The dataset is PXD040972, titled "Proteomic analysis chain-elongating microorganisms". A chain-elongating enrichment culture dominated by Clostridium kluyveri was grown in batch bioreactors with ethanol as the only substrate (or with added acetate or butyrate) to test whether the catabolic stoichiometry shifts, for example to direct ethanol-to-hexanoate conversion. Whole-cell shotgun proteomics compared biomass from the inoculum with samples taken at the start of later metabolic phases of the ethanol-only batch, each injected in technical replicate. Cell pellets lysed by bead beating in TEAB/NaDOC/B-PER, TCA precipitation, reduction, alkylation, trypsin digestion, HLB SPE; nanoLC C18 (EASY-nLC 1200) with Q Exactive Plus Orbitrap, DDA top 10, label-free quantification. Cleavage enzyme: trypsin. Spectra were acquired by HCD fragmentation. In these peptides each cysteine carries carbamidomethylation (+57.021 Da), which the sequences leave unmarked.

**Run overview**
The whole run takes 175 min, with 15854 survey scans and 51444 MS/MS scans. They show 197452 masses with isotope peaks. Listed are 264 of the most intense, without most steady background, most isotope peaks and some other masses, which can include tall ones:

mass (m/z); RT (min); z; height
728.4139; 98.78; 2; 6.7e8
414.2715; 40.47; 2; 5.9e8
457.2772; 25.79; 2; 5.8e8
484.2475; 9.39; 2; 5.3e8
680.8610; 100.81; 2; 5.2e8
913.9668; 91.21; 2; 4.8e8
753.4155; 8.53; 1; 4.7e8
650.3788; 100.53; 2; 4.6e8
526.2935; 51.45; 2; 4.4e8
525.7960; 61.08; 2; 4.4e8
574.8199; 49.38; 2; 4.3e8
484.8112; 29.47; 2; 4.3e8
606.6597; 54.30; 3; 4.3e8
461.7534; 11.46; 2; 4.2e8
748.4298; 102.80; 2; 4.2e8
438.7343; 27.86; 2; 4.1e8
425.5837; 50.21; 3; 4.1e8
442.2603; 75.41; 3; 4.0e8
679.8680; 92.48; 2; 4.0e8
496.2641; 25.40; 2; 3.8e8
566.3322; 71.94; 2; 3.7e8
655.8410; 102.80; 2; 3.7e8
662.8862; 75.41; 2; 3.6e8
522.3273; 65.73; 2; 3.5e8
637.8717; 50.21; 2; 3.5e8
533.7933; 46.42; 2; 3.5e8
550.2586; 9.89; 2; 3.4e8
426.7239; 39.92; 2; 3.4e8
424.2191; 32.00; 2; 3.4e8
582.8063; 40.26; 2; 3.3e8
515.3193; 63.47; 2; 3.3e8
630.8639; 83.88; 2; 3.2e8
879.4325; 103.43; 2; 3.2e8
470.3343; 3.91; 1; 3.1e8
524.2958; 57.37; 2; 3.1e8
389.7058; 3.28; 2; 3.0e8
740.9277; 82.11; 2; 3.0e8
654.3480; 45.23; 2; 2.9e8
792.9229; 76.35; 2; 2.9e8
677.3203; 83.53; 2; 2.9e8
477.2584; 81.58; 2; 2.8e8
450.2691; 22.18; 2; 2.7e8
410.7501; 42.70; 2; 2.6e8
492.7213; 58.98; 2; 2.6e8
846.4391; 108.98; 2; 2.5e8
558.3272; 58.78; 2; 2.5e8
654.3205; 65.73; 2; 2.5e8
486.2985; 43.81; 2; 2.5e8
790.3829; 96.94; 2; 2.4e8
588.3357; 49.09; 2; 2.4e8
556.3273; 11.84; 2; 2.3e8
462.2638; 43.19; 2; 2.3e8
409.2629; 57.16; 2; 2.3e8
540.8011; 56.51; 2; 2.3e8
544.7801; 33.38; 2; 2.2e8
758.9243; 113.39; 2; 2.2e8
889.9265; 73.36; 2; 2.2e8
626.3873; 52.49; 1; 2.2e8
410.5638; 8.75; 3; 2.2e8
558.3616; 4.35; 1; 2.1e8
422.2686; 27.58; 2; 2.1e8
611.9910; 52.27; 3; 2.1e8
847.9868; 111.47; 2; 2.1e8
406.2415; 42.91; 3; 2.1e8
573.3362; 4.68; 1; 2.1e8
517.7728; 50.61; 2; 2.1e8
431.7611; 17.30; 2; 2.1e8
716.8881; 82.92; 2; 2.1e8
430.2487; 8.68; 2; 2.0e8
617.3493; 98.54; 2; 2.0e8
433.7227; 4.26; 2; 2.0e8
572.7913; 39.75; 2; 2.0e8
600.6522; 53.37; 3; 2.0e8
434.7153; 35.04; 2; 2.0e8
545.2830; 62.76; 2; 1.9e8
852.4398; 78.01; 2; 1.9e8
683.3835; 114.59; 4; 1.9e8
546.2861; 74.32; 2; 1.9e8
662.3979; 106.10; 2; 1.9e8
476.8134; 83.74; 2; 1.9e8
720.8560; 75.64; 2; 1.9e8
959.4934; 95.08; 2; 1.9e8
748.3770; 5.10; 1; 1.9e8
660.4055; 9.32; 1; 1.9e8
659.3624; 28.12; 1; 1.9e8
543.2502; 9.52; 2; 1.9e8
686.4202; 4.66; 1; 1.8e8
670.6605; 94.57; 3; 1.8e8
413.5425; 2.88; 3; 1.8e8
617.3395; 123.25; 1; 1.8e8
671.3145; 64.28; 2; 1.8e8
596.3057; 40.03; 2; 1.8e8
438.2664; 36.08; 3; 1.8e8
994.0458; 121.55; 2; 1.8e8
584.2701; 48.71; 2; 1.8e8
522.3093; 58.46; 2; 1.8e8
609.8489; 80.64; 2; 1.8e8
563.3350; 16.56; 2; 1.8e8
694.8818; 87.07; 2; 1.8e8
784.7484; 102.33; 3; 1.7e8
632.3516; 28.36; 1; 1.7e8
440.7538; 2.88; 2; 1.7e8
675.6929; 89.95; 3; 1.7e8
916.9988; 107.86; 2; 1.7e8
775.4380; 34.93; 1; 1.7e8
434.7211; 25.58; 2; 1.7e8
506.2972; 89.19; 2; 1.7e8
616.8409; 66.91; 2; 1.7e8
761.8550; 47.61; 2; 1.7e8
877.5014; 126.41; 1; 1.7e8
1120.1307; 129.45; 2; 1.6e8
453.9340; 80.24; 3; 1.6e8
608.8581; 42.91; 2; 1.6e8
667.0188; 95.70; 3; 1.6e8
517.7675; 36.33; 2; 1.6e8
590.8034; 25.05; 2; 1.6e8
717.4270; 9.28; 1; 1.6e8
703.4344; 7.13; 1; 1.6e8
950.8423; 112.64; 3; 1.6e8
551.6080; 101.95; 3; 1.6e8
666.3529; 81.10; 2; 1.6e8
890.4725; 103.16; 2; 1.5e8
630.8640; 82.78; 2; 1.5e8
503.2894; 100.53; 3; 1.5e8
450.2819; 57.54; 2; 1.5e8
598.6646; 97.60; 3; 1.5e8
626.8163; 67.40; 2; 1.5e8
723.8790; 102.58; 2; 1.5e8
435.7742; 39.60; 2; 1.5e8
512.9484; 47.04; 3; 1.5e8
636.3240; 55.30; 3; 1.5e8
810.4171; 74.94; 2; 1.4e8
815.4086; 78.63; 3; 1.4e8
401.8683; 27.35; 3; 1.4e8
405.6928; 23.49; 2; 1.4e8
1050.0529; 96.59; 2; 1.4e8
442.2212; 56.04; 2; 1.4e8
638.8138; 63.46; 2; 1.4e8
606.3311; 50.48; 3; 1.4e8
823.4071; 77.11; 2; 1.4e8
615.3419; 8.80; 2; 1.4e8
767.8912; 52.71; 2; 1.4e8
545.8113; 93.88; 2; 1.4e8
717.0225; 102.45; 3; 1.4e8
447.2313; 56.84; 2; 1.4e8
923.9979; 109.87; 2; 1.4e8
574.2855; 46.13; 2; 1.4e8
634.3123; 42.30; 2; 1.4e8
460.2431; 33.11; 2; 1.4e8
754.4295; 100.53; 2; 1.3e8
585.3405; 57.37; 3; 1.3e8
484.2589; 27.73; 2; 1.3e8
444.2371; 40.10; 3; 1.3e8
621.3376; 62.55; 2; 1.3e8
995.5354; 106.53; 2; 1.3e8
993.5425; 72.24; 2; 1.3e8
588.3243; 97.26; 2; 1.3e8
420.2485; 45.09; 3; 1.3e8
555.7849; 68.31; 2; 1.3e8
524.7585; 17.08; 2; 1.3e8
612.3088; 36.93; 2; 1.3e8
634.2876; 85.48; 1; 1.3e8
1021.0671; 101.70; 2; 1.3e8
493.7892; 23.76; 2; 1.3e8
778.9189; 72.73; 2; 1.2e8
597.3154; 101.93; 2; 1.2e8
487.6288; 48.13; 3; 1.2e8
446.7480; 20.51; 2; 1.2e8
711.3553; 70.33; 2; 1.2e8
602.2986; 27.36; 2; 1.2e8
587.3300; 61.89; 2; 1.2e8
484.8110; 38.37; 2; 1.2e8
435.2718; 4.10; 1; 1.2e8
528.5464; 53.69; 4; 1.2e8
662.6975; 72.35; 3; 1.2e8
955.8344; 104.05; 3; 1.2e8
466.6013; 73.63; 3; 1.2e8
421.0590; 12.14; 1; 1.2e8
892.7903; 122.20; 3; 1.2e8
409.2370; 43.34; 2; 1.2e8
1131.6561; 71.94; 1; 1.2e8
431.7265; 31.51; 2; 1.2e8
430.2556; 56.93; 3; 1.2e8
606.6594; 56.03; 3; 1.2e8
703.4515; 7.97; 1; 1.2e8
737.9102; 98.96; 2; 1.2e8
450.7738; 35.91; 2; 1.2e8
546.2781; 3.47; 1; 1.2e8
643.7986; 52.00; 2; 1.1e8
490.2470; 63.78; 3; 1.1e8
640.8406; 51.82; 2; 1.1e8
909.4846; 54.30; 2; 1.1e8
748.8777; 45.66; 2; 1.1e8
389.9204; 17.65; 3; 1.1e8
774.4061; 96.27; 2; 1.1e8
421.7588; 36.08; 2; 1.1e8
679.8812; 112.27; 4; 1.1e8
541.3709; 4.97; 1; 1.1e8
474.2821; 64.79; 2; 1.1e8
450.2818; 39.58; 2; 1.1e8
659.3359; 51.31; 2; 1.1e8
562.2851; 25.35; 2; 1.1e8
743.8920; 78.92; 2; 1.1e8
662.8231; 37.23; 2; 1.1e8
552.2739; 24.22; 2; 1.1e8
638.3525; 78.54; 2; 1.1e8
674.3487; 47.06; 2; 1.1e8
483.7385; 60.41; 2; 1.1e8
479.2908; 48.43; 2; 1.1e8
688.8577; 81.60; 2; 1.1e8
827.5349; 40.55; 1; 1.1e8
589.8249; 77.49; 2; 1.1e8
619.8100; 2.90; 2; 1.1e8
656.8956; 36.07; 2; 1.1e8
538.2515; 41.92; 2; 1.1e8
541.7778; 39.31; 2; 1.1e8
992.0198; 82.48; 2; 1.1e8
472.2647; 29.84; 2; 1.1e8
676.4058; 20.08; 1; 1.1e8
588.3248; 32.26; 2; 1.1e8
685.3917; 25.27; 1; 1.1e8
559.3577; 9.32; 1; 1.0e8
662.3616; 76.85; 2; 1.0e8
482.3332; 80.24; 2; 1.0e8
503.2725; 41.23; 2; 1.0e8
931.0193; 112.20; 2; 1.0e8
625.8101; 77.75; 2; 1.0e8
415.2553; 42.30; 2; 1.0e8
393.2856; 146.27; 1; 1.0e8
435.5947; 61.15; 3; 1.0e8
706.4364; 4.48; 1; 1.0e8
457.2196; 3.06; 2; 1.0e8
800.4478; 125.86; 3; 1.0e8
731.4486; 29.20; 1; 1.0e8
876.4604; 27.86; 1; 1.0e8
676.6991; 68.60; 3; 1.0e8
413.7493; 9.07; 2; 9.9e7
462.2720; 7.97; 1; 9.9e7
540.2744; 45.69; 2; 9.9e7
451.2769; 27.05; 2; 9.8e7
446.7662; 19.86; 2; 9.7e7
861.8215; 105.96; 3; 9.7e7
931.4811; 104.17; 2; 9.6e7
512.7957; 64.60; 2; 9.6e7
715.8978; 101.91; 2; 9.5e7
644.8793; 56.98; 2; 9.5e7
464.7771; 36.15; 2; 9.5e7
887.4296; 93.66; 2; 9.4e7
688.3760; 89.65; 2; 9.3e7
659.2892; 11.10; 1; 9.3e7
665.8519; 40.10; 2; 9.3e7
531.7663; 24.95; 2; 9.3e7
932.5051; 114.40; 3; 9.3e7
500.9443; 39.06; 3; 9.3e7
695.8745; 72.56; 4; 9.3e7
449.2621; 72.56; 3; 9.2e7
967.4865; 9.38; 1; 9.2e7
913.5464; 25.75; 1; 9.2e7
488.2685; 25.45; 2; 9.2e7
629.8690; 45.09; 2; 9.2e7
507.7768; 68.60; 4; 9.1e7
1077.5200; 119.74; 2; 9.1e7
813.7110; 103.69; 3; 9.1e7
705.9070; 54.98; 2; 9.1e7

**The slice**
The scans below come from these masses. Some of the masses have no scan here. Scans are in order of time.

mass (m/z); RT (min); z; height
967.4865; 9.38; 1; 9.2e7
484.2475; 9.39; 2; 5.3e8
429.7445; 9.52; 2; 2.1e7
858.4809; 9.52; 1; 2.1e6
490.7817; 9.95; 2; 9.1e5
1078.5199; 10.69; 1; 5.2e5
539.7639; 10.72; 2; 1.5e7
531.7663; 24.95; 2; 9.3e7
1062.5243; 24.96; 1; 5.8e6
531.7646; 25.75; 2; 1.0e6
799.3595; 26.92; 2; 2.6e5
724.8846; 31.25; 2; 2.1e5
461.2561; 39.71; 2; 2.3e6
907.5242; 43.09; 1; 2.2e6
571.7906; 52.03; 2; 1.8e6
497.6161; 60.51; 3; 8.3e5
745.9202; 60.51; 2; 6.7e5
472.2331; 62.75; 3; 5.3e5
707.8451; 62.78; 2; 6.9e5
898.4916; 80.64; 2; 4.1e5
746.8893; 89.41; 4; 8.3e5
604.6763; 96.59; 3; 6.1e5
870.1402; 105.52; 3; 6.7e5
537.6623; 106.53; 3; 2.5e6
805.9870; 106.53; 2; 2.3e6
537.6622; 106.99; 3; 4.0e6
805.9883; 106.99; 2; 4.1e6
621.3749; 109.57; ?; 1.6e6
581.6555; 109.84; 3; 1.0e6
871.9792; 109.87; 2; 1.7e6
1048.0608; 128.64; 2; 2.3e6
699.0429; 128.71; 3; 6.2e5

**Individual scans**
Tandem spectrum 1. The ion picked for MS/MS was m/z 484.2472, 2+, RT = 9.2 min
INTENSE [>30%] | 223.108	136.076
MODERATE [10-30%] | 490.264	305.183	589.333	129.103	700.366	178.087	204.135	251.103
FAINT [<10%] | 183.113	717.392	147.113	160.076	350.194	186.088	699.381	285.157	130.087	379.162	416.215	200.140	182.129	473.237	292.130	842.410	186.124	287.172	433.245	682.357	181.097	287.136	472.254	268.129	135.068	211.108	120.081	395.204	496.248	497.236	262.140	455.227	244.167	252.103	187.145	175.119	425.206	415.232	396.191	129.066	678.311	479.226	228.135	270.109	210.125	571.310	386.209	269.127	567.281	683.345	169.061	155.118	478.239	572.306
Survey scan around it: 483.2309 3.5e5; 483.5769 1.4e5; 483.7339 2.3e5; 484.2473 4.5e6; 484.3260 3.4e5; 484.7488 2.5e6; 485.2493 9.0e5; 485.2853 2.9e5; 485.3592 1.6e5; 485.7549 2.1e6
Marked peaks:
  147.113 y1
  204.135 y2
  305.183 y3
  433.245 y4
  490.264 y5
  589.333 y6
  717.392 y7
  251.103 b2
  379.162 b3
  129.103 y1-H2O
  130.087 y1-NH3
  186.124 y2-H2O
  287.172 y3-H2O
  415.232 y4-H2O
  416.215 y4-NH3
  472.254 y5-H2O
  473.237 y5-NH3
  572.306 y6-NH3
  699.381 y7-H2O
  700.366 y7-NH3
  350.194 y7-H2O^2+
  223.108 a2
  186.088 int. GQ
  200.140 int. QV-CO
  228.135 int. QV
  269.127 int. GQT-H2O
  285.157 int. QVG
  287.136 int. GQT
  292.130 int. YQ
  136.076 Y immonium
Potential peptides:
* SYQVGQTGK (high, 99%)

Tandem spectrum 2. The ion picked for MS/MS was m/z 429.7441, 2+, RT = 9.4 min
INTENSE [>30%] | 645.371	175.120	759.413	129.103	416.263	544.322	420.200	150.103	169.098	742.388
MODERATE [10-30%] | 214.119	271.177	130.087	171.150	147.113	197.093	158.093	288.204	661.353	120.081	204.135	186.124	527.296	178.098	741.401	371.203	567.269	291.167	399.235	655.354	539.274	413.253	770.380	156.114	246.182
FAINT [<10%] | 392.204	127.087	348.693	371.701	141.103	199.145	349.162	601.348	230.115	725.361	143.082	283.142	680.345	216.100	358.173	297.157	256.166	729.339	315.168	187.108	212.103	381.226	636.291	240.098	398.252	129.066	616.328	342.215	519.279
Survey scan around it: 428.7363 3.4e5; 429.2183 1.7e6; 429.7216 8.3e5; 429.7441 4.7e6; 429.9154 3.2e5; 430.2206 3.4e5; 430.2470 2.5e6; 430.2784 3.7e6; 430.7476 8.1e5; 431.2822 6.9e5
Marked peaks:
  175.120 y1
  288.204 y2
  416.263 y3
  544.322 y4
  645.371 y5
  759.413 y6
  214.119 b2
  315.168 b3
  158.093 y1-NH3
  271.177 y2-NH3
  398.252 y3-H2O
  399.235 y3-NH3
  527.296 y4-NH3
  741.401 y6-H2O
  742.388 y6-NH3
  371.203 y6-H2O^2+
  371.701 y6-NH3^2+
  197.093 b2-NH3
  297.157 b3-H2O
  186.124 a2
  212.103 int. TQ-H2O
  216.100 int. NT
  230.115 int. TQ
  358.173 int. TQQ
Potential peptides:
* VNTQQLR (high, 98%)

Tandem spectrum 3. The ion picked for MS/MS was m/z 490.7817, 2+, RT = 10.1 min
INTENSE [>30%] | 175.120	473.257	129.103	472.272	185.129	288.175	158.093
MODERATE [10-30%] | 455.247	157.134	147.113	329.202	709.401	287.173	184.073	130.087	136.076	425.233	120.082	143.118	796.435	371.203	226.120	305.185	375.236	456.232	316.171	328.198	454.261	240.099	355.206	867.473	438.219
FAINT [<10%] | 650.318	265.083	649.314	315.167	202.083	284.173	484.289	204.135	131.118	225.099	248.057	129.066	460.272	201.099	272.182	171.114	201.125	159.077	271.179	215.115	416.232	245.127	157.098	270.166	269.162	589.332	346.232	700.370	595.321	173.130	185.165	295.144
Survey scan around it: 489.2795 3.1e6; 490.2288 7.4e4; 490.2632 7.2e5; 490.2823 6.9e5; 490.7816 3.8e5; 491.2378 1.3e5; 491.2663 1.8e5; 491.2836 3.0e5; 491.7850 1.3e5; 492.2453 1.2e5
Marked peaks:
  147.113 y1
  284.173 y2
  371.203 y3
  484.289 y4
  709.401 y6
  355.206 y6^2+
  796.435 y7
  867.473 y8
  185.129 b2
  129.103 y1-H2O
  130.087 y1-NH3
  595.321 y5-NH3
  425.233 y8-H2O^2+
  157.134 a2
Potential peptides:
* IASPQISHK (high, 99%)

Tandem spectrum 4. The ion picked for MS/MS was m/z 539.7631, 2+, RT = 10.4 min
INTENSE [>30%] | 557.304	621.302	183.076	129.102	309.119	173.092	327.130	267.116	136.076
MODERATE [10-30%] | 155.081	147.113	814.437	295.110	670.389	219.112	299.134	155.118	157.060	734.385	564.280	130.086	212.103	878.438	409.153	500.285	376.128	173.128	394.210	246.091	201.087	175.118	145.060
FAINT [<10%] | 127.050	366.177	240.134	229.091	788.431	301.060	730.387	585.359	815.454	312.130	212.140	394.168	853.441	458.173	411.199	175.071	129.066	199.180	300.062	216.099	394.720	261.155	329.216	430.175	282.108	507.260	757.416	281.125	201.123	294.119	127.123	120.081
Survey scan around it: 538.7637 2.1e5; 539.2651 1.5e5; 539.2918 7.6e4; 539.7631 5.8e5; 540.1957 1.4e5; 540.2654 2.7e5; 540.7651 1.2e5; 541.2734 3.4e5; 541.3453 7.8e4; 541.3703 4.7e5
Marked peaks:
  147.113 y1
  507.260 y4
  564.280 y5
  621.302 y6
  734.385 y7
  878.438 y9
  201.087 b2
  129.102 y1-H2O
  130.086 y1-NH3
  329.216 y3-CH4SO
  500.285 y5-CH4SO
  557.304 y6-CH4SO
  670.389 y7-CH4SO
  757.416 y8-CH4SO
  814.437 y9-CH4SO
  183.076 b2-H2O
  327.130 b4-H2O
  173.092 a2
  216.099 int. AGS
  376.128 int. GGNM(ox)
Potential peptides:
* EAGSIGGNM(ox)VK (high, 99%)

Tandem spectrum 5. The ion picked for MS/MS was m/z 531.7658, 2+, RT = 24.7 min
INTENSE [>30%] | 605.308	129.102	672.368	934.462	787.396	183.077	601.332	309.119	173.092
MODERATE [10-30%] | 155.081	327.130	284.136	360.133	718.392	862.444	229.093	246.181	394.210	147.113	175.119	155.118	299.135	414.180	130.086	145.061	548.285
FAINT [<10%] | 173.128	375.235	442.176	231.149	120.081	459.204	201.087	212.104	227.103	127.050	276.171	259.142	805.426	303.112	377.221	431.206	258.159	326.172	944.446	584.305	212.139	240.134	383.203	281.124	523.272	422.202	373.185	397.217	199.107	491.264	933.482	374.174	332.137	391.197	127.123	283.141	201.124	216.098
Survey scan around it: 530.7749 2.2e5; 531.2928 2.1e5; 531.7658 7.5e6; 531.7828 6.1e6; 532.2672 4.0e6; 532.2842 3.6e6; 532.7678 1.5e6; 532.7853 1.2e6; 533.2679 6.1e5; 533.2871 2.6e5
Compared with scan 4, the neutral mass is about 15.99 Da lighter. The peaks in common include scan 4's b2 and y1. Moved by the same mass: scan 4's y4 to 491.264, y5 to 548.285, y6 to 605.308, y7 to 718.392, y9 to 862.444.
Marked peaks:
  147.113 y1
  246.181 y2
  377.221 y3
  491.264 y4
  548.285 y5
  605.308 y6
  718.392 y7
  805.426 y8
  862.444 y9
  933.482 y10
  201.087 b2
  129.102 y1-H2O
  130.086 y1-NH3
  394.210 y8-H2O^2+
  183.077 b2-H2O
  327.130 b4-H2O
  173.092 a2
  216.098 int. AGS
  229.093 int. GGN
  303.112 int. GNM
  360.133 int. GGNM
Potential peptides:
* EAGSIGGNMVK (high, 99%)

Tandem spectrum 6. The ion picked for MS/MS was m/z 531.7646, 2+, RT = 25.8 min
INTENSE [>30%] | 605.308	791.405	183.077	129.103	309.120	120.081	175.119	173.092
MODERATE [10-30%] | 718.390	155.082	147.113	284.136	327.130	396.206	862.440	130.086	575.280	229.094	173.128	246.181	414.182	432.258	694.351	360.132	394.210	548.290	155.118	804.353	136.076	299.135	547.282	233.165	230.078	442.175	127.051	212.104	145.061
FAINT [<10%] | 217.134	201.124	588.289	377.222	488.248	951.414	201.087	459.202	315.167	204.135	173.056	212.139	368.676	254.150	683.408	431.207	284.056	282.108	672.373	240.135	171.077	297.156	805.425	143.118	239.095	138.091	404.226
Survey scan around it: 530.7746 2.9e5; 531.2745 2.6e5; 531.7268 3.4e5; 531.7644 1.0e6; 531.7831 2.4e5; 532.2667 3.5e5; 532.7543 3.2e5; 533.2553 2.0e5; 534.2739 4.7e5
Same precursor as scan 5. Recurring here: scan 5's y1, y2, y3, y5, y6, y7, y8 and y9.
Marked peaks:
  147.113 y1
  246.181 y2
  377.222 y3
  548.290 y5
  605.308 y6
  718.390 y7
  805.425 y8
  862.440 y9
  201.087 b2
  129.103 y1-H2O
  130.086 y1-NH3
  394.210 y8-H2O^2+
  183.077 b2-H2O
  327.130 b4-H2O
  173.092 a2
  229.094 int. GGN
  315.167 int. GSIG
  360.132 int. GGNM
Potential peptides:
* EAGSIGGNMVK (high, 99%)

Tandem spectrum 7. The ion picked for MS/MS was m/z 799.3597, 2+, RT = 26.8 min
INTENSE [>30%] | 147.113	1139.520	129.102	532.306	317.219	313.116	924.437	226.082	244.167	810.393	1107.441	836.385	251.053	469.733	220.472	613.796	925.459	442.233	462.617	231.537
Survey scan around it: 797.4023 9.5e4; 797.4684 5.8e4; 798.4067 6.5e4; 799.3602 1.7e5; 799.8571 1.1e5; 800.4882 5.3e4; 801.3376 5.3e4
Marked peaks:
  147.113 y1
  317.219 y3
  532.306 y6
  810.393 y8
  924.437 y9
  1139.520 y11
  129.102 y1-H2O
Potential peptides:
* GSENATNNYDGSAGIK (fairly high, 90%)

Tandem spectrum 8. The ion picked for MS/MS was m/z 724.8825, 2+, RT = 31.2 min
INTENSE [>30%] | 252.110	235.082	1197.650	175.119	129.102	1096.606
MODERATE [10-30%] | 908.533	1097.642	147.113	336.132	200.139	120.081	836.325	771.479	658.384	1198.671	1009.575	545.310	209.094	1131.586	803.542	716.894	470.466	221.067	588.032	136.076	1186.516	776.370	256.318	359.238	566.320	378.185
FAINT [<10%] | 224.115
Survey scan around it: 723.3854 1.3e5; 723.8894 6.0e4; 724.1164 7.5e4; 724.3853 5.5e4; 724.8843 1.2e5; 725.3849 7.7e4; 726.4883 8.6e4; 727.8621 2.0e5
Marked peaks:
  175.119 y1
  359.238 y3
  545.310 y5
  658.384 y6
  771.479 y7
  908.533 y8
  1009.575 y9
  1096.606 y10
  1197.650 y11
  252.110 b2
  235.082 b2-NH3
  336.132 b3-NH3
  224.115 a2
Potential peptides:
* NHTSTHLLGEALR (high, 99%)

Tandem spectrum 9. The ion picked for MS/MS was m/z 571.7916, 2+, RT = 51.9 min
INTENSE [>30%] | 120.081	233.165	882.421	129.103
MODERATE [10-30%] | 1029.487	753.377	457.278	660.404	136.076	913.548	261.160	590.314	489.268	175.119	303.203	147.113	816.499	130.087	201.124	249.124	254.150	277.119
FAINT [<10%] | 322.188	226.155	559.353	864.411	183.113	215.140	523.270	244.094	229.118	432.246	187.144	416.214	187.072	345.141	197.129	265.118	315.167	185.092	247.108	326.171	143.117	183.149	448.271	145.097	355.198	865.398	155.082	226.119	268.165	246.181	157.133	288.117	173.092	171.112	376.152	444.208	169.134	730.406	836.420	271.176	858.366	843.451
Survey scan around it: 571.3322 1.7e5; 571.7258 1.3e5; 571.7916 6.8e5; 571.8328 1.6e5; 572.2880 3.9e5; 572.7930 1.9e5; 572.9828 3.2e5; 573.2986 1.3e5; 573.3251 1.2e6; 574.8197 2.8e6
Marked peaks:
  147.113 y1
  246.181 y2
  303.203 y3
  432.246 y4
  489.268 y5
  590.314 y6
  753.377 y7
  882.421 y8
  1029.487 y9
  261.160 b2
  129.103 y1-H2O
  130.087 y1-NH3
  864.411 y8-H2O
  865.398 y8-NH3
  233.165 a2
  187.072 int. GE
  244.094 int. GEG
  247.108 int. YT-H2O
  249.124 int. FE-CO
  265.118 int. YT
  277.119 int. FE
  288.117 int. TGE
  345.141 int. TGEG
  120.081 F immonium
  136.076 Y immonium
Potential peptides:
* IFEYTGEGVK (high, 99%)

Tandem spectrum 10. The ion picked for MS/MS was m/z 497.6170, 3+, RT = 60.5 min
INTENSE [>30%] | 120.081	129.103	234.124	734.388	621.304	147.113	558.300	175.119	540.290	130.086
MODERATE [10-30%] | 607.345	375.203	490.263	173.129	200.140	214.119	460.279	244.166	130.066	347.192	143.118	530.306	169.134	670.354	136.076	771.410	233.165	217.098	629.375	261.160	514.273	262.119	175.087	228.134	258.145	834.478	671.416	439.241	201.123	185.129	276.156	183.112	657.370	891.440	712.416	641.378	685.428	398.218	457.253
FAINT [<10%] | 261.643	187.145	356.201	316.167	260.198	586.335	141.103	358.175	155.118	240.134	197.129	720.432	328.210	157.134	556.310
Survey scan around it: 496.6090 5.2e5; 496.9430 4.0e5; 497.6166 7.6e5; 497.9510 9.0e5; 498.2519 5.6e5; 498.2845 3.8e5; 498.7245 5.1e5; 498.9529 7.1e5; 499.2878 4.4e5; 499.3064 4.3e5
Marked peaks:
  147.113 y1
  276.156 y2
  347.192 y3
  460.279 y4
  607.345 y5
  720.432 y6
  834.478 y7
  356.201 b4
  457.253 b5
  558.300 b6
  657.370 b7
  771.410 b8
  129.103 y1-H2O
  130.086 y1-NH3
  258.145 y2-H2O
  130.066 y2-NH3^2+
  439.241 b5-H2O
  540.290 b6-H2O
  328.210 a4
  530.306 a6
  629.375 a7
  375.203 int. NIF
  120.081 F immonium
Potential peptides:
* RAGATTVNIFLAEK (high, 99%)

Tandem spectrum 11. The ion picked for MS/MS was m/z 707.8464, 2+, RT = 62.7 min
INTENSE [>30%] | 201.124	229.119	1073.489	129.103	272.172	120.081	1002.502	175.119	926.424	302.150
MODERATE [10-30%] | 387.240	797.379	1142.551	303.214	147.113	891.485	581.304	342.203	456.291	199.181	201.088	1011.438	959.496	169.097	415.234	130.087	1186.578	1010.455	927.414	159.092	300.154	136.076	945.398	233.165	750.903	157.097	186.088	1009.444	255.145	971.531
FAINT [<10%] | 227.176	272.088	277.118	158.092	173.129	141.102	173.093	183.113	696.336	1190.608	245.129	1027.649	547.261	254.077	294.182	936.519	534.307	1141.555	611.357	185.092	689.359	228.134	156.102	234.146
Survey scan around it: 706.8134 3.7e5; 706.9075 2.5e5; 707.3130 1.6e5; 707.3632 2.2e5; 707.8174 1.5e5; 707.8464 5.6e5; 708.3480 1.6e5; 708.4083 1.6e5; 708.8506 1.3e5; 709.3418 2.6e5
Marked peaks:
  147.113 y1
  303.214 y2
  581.304 y4
  696.336 y5
  797.379 y6
  926.424 y7
  1073.489 y8
  1186.578 y9
  229.119 b2
  342.203 b3
  129.103 y1-H2O
  130.087 y1-NH3
  201.124 a2
  120.081 F immonium
  136.076 Y immonium
Potential peptides:
* DIIFETDYDRK (high, 99%)

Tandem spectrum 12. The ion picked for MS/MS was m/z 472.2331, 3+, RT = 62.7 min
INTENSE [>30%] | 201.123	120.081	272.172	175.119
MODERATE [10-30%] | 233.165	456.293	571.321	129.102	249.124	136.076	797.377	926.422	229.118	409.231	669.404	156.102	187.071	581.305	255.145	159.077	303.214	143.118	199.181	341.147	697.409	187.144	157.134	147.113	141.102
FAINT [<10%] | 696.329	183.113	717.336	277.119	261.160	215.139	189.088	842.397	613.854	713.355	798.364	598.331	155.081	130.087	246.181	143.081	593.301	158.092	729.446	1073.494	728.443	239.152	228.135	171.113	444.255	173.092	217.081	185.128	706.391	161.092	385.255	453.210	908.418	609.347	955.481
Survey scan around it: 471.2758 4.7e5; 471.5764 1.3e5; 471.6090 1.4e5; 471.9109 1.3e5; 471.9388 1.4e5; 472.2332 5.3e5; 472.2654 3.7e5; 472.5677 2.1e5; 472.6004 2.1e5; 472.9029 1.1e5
The same neutral mass as scan 11, at another charge and at about the same time. Shared peaks include scan 11's b2, y1, y2, y4, y5, y6, y7 and y8.
Marked peaks:
  147.113 y1
  303.214 y2
  581.305 y4
  696.329 y5
  797.377 y6
  926.422 y7
  1073.494 y8
  229.118 b2
  129.102 y1-H2O
  130.087 y1-NH3
  908.418 y7-H2O
  201.123 a2
  120.081 F immonium
  136.076 Y immonium
Potential peptides:
* DIIFETDYDRK (high, 99%)

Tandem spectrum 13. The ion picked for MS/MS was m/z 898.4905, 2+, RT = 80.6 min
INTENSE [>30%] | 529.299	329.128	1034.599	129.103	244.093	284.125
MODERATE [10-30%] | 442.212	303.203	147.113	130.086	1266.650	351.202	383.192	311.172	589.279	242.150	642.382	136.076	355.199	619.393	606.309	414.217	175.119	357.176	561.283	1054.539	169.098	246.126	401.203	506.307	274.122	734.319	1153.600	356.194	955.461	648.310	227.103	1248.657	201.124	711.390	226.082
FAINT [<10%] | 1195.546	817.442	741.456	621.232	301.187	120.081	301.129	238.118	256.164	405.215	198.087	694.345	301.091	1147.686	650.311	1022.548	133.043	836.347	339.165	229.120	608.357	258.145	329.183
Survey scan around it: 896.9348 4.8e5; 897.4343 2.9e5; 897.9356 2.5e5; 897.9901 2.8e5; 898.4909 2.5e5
Marked peaks:
  147.113 y1
  303.203 y3
  529.299 y5
  642.382 y6
  741.456 y7
  1034.599 y10
  1147.686 y11
  244.093 b2
  357.176 b3
  955.461 b8
  1054.539 b9
  1153.600 b10
  129.103 y1-H2O
  130.086 y1-NH3
  711.390 y13-NH3^2+
  226.082 b2-H2O
  339.165 b3-H2O
  329.183 a3
  256.164 int. GVV
  284.125 int. PEG
  356.194 int. NIQ
  383.192 int. PEGV
  405.215 int. IQY
  414.217 int. YLH
  136.076 Y immonium
Potential peptides:
* ENIQYLHGVVIPEGVK via the M+1 peak (high, 99%)

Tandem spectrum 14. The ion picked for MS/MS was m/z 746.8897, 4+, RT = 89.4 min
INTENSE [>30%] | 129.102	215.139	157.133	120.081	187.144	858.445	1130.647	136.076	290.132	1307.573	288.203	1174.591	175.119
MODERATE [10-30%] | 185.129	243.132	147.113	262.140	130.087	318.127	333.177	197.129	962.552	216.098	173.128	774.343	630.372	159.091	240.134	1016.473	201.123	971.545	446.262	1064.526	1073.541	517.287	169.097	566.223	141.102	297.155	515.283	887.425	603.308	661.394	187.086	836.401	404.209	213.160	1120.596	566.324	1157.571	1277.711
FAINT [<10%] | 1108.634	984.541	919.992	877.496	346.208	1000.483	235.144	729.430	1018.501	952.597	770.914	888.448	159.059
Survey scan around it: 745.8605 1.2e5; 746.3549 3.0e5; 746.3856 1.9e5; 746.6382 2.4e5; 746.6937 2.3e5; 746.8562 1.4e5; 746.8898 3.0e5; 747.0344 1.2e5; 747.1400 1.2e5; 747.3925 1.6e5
Marked peaks:
  147.113 y1
  262.140 y2
  333.177 y3
  446.262 y4
  971.545 y9
  919.992 y18^2+
  774.343 b7
  887.425 b8
  1016.473 b9
  129.102 y1-H2O
  130.087 y1-NH3
  120.081 F immonium
Potential peptides:
* KCSAPTEIEKGEIVGGFAHNQVLALADK via the M+2 peak (fairly high, 90%)

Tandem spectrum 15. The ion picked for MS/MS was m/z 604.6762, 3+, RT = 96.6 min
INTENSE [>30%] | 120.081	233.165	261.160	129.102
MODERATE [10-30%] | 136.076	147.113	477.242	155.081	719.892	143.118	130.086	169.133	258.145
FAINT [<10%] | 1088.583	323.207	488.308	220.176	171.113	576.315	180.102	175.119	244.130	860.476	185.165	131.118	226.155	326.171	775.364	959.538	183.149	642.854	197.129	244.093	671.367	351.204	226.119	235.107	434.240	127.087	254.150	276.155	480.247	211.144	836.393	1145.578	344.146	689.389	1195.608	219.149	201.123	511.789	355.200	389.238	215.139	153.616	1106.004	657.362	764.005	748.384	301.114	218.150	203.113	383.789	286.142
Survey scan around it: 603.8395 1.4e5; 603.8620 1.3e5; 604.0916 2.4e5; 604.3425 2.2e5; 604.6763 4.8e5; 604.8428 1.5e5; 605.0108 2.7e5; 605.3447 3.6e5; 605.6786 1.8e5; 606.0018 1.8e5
Marked peaks:
  147.113 y1
  276.155 y2
  389.238 y3
  488.308 y4
  860.476 y7
  959.538 y8
  1088.583 y9
  642.854 y11^2+
  671.367 y12^2+
  719.892 y13^2+
  261.160 b2
  129.102 y1-H2O
  130.086 y1-NH3
  258.145 y2-H2O
  233.165 a2
  127.087 int. PG-CO
  155.081 int. PG
  169.133 int. PV-CO
  183.149 int. IP-CO
  197.129 int. PV
  211.144 int. IP
  254.150 int. GPV
  326.171 int. PVE
  344.146 int. EDV
  351.204 int. PGPV
  480.247 int. PGPVE
  120.081 F immonium
Potential peptides:
* LFIPGPVEVKEDVLEK (high, 99%)

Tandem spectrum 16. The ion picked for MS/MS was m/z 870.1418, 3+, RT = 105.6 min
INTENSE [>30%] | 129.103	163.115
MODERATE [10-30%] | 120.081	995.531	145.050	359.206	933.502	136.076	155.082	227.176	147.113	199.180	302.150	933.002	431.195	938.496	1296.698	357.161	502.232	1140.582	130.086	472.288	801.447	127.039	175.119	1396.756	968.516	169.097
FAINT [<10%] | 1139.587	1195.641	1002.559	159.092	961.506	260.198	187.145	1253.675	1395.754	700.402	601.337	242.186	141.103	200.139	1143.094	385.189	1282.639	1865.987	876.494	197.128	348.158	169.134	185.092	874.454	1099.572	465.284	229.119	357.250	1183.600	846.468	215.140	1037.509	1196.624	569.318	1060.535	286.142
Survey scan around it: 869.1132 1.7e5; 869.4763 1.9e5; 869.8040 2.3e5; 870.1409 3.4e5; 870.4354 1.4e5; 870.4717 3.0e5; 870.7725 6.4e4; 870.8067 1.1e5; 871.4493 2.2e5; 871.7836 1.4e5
Marked peaks:
  175.119 y1
  359.206 y3
  472.288 y4
  601.337 y5
  700.402 y6
  801.447 y7
  938.496 y8
  995.531 y9
  1195.641 y11
  1296.698 y12
  1395.754 y13
  933.002 y17^2+
  968.516 y18^2+
  1183.600 y22^2+
  242.186 b2
  1099.572 b10
  302.150 int. PGF
  348.158 int. FEA
  357.161 int. PVC
  431.195 int. PGFE
  502.232 int. PGFEA
  120.081 F immonium
  933.502 y17^2+ isotope
  1396.756 y13 isotope
Potential peptides:
* LKPGFEAPVCIVTSIGHTVEIPSR via the M+1 peak (high, 99%)

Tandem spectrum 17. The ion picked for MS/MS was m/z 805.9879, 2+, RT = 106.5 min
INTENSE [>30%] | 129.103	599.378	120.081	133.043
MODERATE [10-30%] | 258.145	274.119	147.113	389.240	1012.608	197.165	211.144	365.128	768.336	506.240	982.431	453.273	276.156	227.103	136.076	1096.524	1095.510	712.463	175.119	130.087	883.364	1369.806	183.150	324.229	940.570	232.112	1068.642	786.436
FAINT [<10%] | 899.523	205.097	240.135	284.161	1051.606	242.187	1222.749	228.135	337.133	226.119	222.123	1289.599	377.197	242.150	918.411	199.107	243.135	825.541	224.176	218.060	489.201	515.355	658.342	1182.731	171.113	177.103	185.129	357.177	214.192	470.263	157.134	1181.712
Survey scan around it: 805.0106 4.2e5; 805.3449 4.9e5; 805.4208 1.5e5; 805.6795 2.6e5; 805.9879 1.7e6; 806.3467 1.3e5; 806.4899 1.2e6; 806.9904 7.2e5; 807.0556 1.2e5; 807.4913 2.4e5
Marked peaks:
  147.113 y1
  276.156 y2
  389.240 y3
  599.378 y5
  712.463 y6
  825.541 y7
  940.570 y8
  1068.642 y9
  1181.712 y10
  1369.806 y12
  242.187 b2
  786.436 b7
  899.523 b8
  1012.608 b9
  1222.749 b11
  129.103 y1-H2O
  130.087 y1-NH3
  258.145 y2-H2O
  1051.606 y9-NH3
  224.176 b2-H2O
  214.192 a2
  324.229 int. ILP
  357.177 int. IQD
  453.273 int. PLLE
  470.263 int. IQDI
Potential peptides:
* KISTIQDILPLLEK (high, 99%)

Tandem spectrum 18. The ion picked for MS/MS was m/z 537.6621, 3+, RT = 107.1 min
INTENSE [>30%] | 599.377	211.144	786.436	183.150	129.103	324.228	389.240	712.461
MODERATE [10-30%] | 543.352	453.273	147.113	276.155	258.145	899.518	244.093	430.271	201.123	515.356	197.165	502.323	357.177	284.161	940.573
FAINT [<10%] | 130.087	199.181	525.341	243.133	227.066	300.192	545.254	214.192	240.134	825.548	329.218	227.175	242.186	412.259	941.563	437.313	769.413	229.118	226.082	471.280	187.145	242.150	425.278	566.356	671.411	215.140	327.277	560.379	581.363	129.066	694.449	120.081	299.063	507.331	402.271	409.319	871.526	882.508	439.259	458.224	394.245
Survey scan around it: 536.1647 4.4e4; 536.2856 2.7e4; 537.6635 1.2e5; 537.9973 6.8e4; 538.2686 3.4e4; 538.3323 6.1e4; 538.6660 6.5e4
The same neutral mass as scan 17, in a different charge state. Shared peaks include scan 17's b8, y1, y2, y3, y5, y6, y7 and y8.
Marked peaks:
  147.113 y1
  276.155 y2
  389.240 y3
  502.323 y4
  599.377 y5
  300.192 y5^2+
  712.461 y6
  825.548 y7
  940.573 y8
  242.186 b2
  329.218 b3
  430.271 b4
  543.352 b5
  671.411 b6
  786.436 b7
  899.518 b8
  129.103 y1-H2O
  130.087 y1-NH3
  258.145 y2-H2O
  581.363 y5-H2O
  694.449 y6-H2O
  412.259 b4-H2O
  525.341 b5-H2O
  769.413 b7-NH3
  214.192 a2
  402.271 a4
  515.356 a5
  871.526 a8
  183.150 int. LP-CO
  187.145 int. TI-CO
  199.181 int. IL-CO
  201.123 int. IS
  211.144 int. LP
  215.140 int. TI
  227.175 int. IL
  229.118 int. DI
  242.150 int. IQ
  243.133 int. LE
  244.093 int. QD
  324.228 int. ILP
  357.177 int. IQD
  437.313 int. ILPL
  453.273 int. PLLE
  458.224 int. TIQD
Potential peptides:
* KISTIQDILPLLEK (high, 99%)

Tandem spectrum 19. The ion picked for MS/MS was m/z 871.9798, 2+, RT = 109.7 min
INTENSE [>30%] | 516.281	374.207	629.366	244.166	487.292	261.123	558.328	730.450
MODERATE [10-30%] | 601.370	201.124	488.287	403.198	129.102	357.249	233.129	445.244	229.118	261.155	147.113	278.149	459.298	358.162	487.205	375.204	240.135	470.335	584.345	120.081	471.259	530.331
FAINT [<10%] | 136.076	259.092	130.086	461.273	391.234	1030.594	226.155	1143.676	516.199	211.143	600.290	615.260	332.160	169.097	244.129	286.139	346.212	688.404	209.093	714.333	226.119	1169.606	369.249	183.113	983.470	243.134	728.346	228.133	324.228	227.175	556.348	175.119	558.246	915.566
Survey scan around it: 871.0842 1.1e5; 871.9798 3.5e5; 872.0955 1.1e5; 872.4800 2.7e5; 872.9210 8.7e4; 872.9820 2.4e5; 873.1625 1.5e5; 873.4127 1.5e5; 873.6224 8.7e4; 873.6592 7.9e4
Marked peaks:
  147.113 y1
  261.155 y2
  461.273 y4
  688.404 y6
  915.566 y8
  1030.594 y9
  1143.676 y10
  229.118 b2
  358.162 b3
  487.205 b4
  600.290 b5
  1169.606 b10
  129.102 y1-H2O
  130.086 y1-NH3
  244.129 y2-NH3
  556.348 y5-H2O
  201.124 a2
Potential peptides:
* DLEELLDKVNITVNK (high, 99%)

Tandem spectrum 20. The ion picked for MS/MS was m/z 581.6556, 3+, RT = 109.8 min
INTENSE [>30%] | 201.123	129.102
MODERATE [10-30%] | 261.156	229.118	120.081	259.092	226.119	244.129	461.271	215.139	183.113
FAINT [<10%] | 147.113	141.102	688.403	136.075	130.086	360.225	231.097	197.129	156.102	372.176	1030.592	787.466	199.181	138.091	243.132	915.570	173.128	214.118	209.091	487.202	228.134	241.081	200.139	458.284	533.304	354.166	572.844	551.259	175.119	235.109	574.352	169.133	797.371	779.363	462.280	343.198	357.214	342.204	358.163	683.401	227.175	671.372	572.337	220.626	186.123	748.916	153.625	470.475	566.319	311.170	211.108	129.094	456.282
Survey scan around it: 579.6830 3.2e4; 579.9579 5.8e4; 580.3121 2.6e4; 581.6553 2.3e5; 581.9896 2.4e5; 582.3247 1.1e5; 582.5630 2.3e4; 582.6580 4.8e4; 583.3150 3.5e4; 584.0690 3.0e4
Same neutral mass as scan 19, in a different charge state and at about the same time. The peaks in common include that scan's b3, b4, y1, y2, y4, y6, y8 and y9.
Marked peaks:
  147.113 y1
  261.156 y2
  360.225 y3
  461.271 y4
  574.352 y5
  688.403 y6
  787.466 y7
  915.570 y8
  458.284 y8^2+
  1030.592 y9
  572.337 y10^2+
  229.118 b2
  358.163 b3
  487.202 b4
  129.102 y1-H2O
  130.086 y1-NH3
  244.129 y2-NH3
  343.198 y3-NH3
  671.372 y6-NH3
  748.916 y13-H2O^2+
  211.108 b2-H2O
  201.123 a2
  186.123 int. VN-CO
  197.129 int. IT-H2O
  199.181 int. LL-CO
  200.139 int. NI-CO
  214.118 int. VN
  215.139 int. IT
  227.175 int. LL
  228.134 int. NI
  231.097 int. EE-CO
  241.081 int. EE-H2O
  243.132 int. LE
  259.092 int. EE
  342.204 int. LLD
  354.166 int. LEE-H2O
  357.214 int. LDK
  372.176 int. LEE
  456.282 int. LDKV
  572.844 y10^2+ isotope
Potential peptides:
* DLEELLDKVNITVNK (high, 99%)

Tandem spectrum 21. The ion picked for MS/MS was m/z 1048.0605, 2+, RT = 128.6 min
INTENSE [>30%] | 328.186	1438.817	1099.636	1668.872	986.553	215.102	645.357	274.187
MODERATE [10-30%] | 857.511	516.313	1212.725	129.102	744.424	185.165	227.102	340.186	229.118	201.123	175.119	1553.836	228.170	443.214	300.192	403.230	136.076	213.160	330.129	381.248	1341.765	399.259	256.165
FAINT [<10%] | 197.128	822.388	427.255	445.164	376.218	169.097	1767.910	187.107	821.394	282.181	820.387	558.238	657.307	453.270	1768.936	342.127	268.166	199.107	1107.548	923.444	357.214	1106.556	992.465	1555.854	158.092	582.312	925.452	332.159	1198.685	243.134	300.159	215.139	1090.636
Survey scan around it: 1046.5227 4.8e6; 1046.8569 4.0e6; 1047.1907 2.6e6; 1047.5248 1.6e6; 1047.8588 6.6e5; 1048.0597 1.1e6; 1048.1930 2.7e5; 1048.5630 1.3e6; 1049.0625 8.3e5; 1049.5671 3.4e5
Marked peaks:
  175.119 y1
  274.187 y2
  403.230 y3
  516.313 y4
  645.357 y5
  744.424 y6
  857.511 y7
  986.553 y8
  1099.636 y9
  1212.725 y10
  1341.765 y11
  1438.817 y12
  1553.836 y13
  1668.872 y14
  215.102 b2
  328.186 b3
  427.255 b4
  657.307 b6
  158.092 y1-NH3
  187.107 a2
  300.192 a3
  399.259 a4
  185.165 int. LV-CO
  199.107 int. PE-CO
  201.123 int. DL-CO
  213.160 int. LV
  215.139 int. EL-CO
  227.102 int. PE
  229.118 int. DL
  243.134 int. EL
  330.129 int. VDD
  340.186 int. PEL
  342.127 int. DPE
  443.214 int. DLVD
  453.270 int. PELL
  582.312 int. PELLE
Potential peptides:
* VDLVDDPELLELVELEVR (high, 99%)

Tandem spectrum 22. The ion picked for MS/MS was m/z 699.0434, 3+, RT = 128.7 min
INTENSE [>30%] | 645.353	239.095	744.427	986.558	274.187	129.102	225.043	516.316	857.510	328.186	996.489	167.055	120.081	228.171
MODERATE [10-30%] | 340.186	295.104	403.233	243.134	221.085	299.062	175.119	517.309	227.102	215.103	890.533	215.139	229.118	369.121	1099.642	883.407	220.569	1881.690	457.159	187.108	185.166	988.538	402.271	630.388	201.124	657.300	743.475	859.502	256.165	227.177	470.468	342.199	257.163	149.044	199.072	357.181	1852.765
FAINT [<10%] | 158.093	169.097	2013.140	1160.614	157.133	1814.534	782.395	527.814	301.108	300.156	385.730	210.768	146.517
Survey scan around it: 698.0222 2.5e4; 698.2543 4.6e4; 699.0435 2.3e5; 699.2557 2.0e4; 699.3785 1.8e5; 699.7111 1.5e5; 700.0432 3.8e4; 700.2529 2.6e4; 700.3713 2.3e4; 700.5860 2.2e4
The same neutral mass as scan 21, in a different charge state and at about the same time. Shared peaks include that scan's y2, y3, y4, y5, y6, y7, y8 and y9.
Marked peaks:
  175.119 y1
  274.187 y2
  403.233 y3
  516.316 y4
  645.353 y5
  744.427 y6
  857.510 y7
  986.558 y8
  1099.642 y9
  215.103 b2
  328.186 b3
  657.300 b6
  883.407 b8
  996.489 b9
  158.093 y1-NH3
  257.163 y2-NH3
  187.108 a2
  201.124 int. DL-CO
  215.139 int. EL-CO
  227.102 int. PE
  227.177 int. LL
  229.118 int. DL
  243.134 int. EL
  340.186 int. PEL
  457.159 int. DDPE
Potential peptides:
* VDLVDDPELLELVELEVR (high, 99%)

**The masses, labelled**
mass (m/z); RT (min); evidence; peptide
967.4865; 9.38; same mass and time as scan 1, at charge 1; SYQVGQTGK
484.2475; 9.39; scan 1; SYQVGQTGK
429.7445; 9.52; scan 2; VNTQQLR
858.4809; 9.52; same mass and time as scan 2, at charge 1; VNTQQLR
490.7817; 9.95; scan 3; IASPQISHK
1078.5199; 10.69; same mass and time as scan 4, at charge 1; EAGSIGGNM(ox)VK
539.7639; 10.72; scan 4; EAGSIGGNM(ox)VK
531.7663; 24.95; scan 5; EAGSIGGNMVK
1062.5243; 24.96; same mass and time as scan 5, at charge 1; EAGSIGGNMVK
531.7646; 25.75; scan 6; EAGSIGGNMVK
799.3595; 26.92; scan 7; GSENATNNYDGSAGIK
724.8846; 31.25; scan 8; NHTSTHLLGEALR
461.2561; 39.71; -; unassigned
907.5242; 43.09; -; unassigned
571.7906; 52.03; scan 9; IFEYTGEGVK
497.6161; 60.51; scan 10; RAGATTVNIFLAEK
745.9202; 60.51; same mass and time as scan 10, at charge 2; RAGATTVNIFLAEK
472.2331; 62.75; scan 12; DIIFETDYDRK
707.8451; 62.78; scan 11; DIIFETDYDRK
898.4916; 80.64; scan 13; ENIQYLHGVVIPEGVK via the M+1 peak
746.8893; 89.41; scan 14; KCSAPTEIEKGEIVGGFAHNQVLALADK via the M+2 peak
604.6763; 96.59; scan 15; LFIPGPVEVKEDVLEK
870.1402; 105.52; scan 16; LKPGFEAPVCIVTSIGHTVEIPSR via the M+1 peak
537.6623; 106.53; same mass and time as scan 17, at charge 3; KISTIQDILPLLEK
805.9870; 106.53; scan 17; KISTIQDILPLLEK
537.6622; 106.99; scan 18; KISTIQDILPLLEK
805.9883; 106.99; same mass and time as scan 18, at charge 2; KISTIQDILPLLEK
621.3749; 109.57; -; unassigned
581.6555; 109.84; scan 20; DLEELLDKVNITVNK
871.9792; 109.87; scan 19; DLEELLDKVNITVNK
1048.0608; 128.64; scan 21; VDLVDDPELLELVELEVR
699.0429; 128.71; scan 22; VDLVDDPELLELVELEVR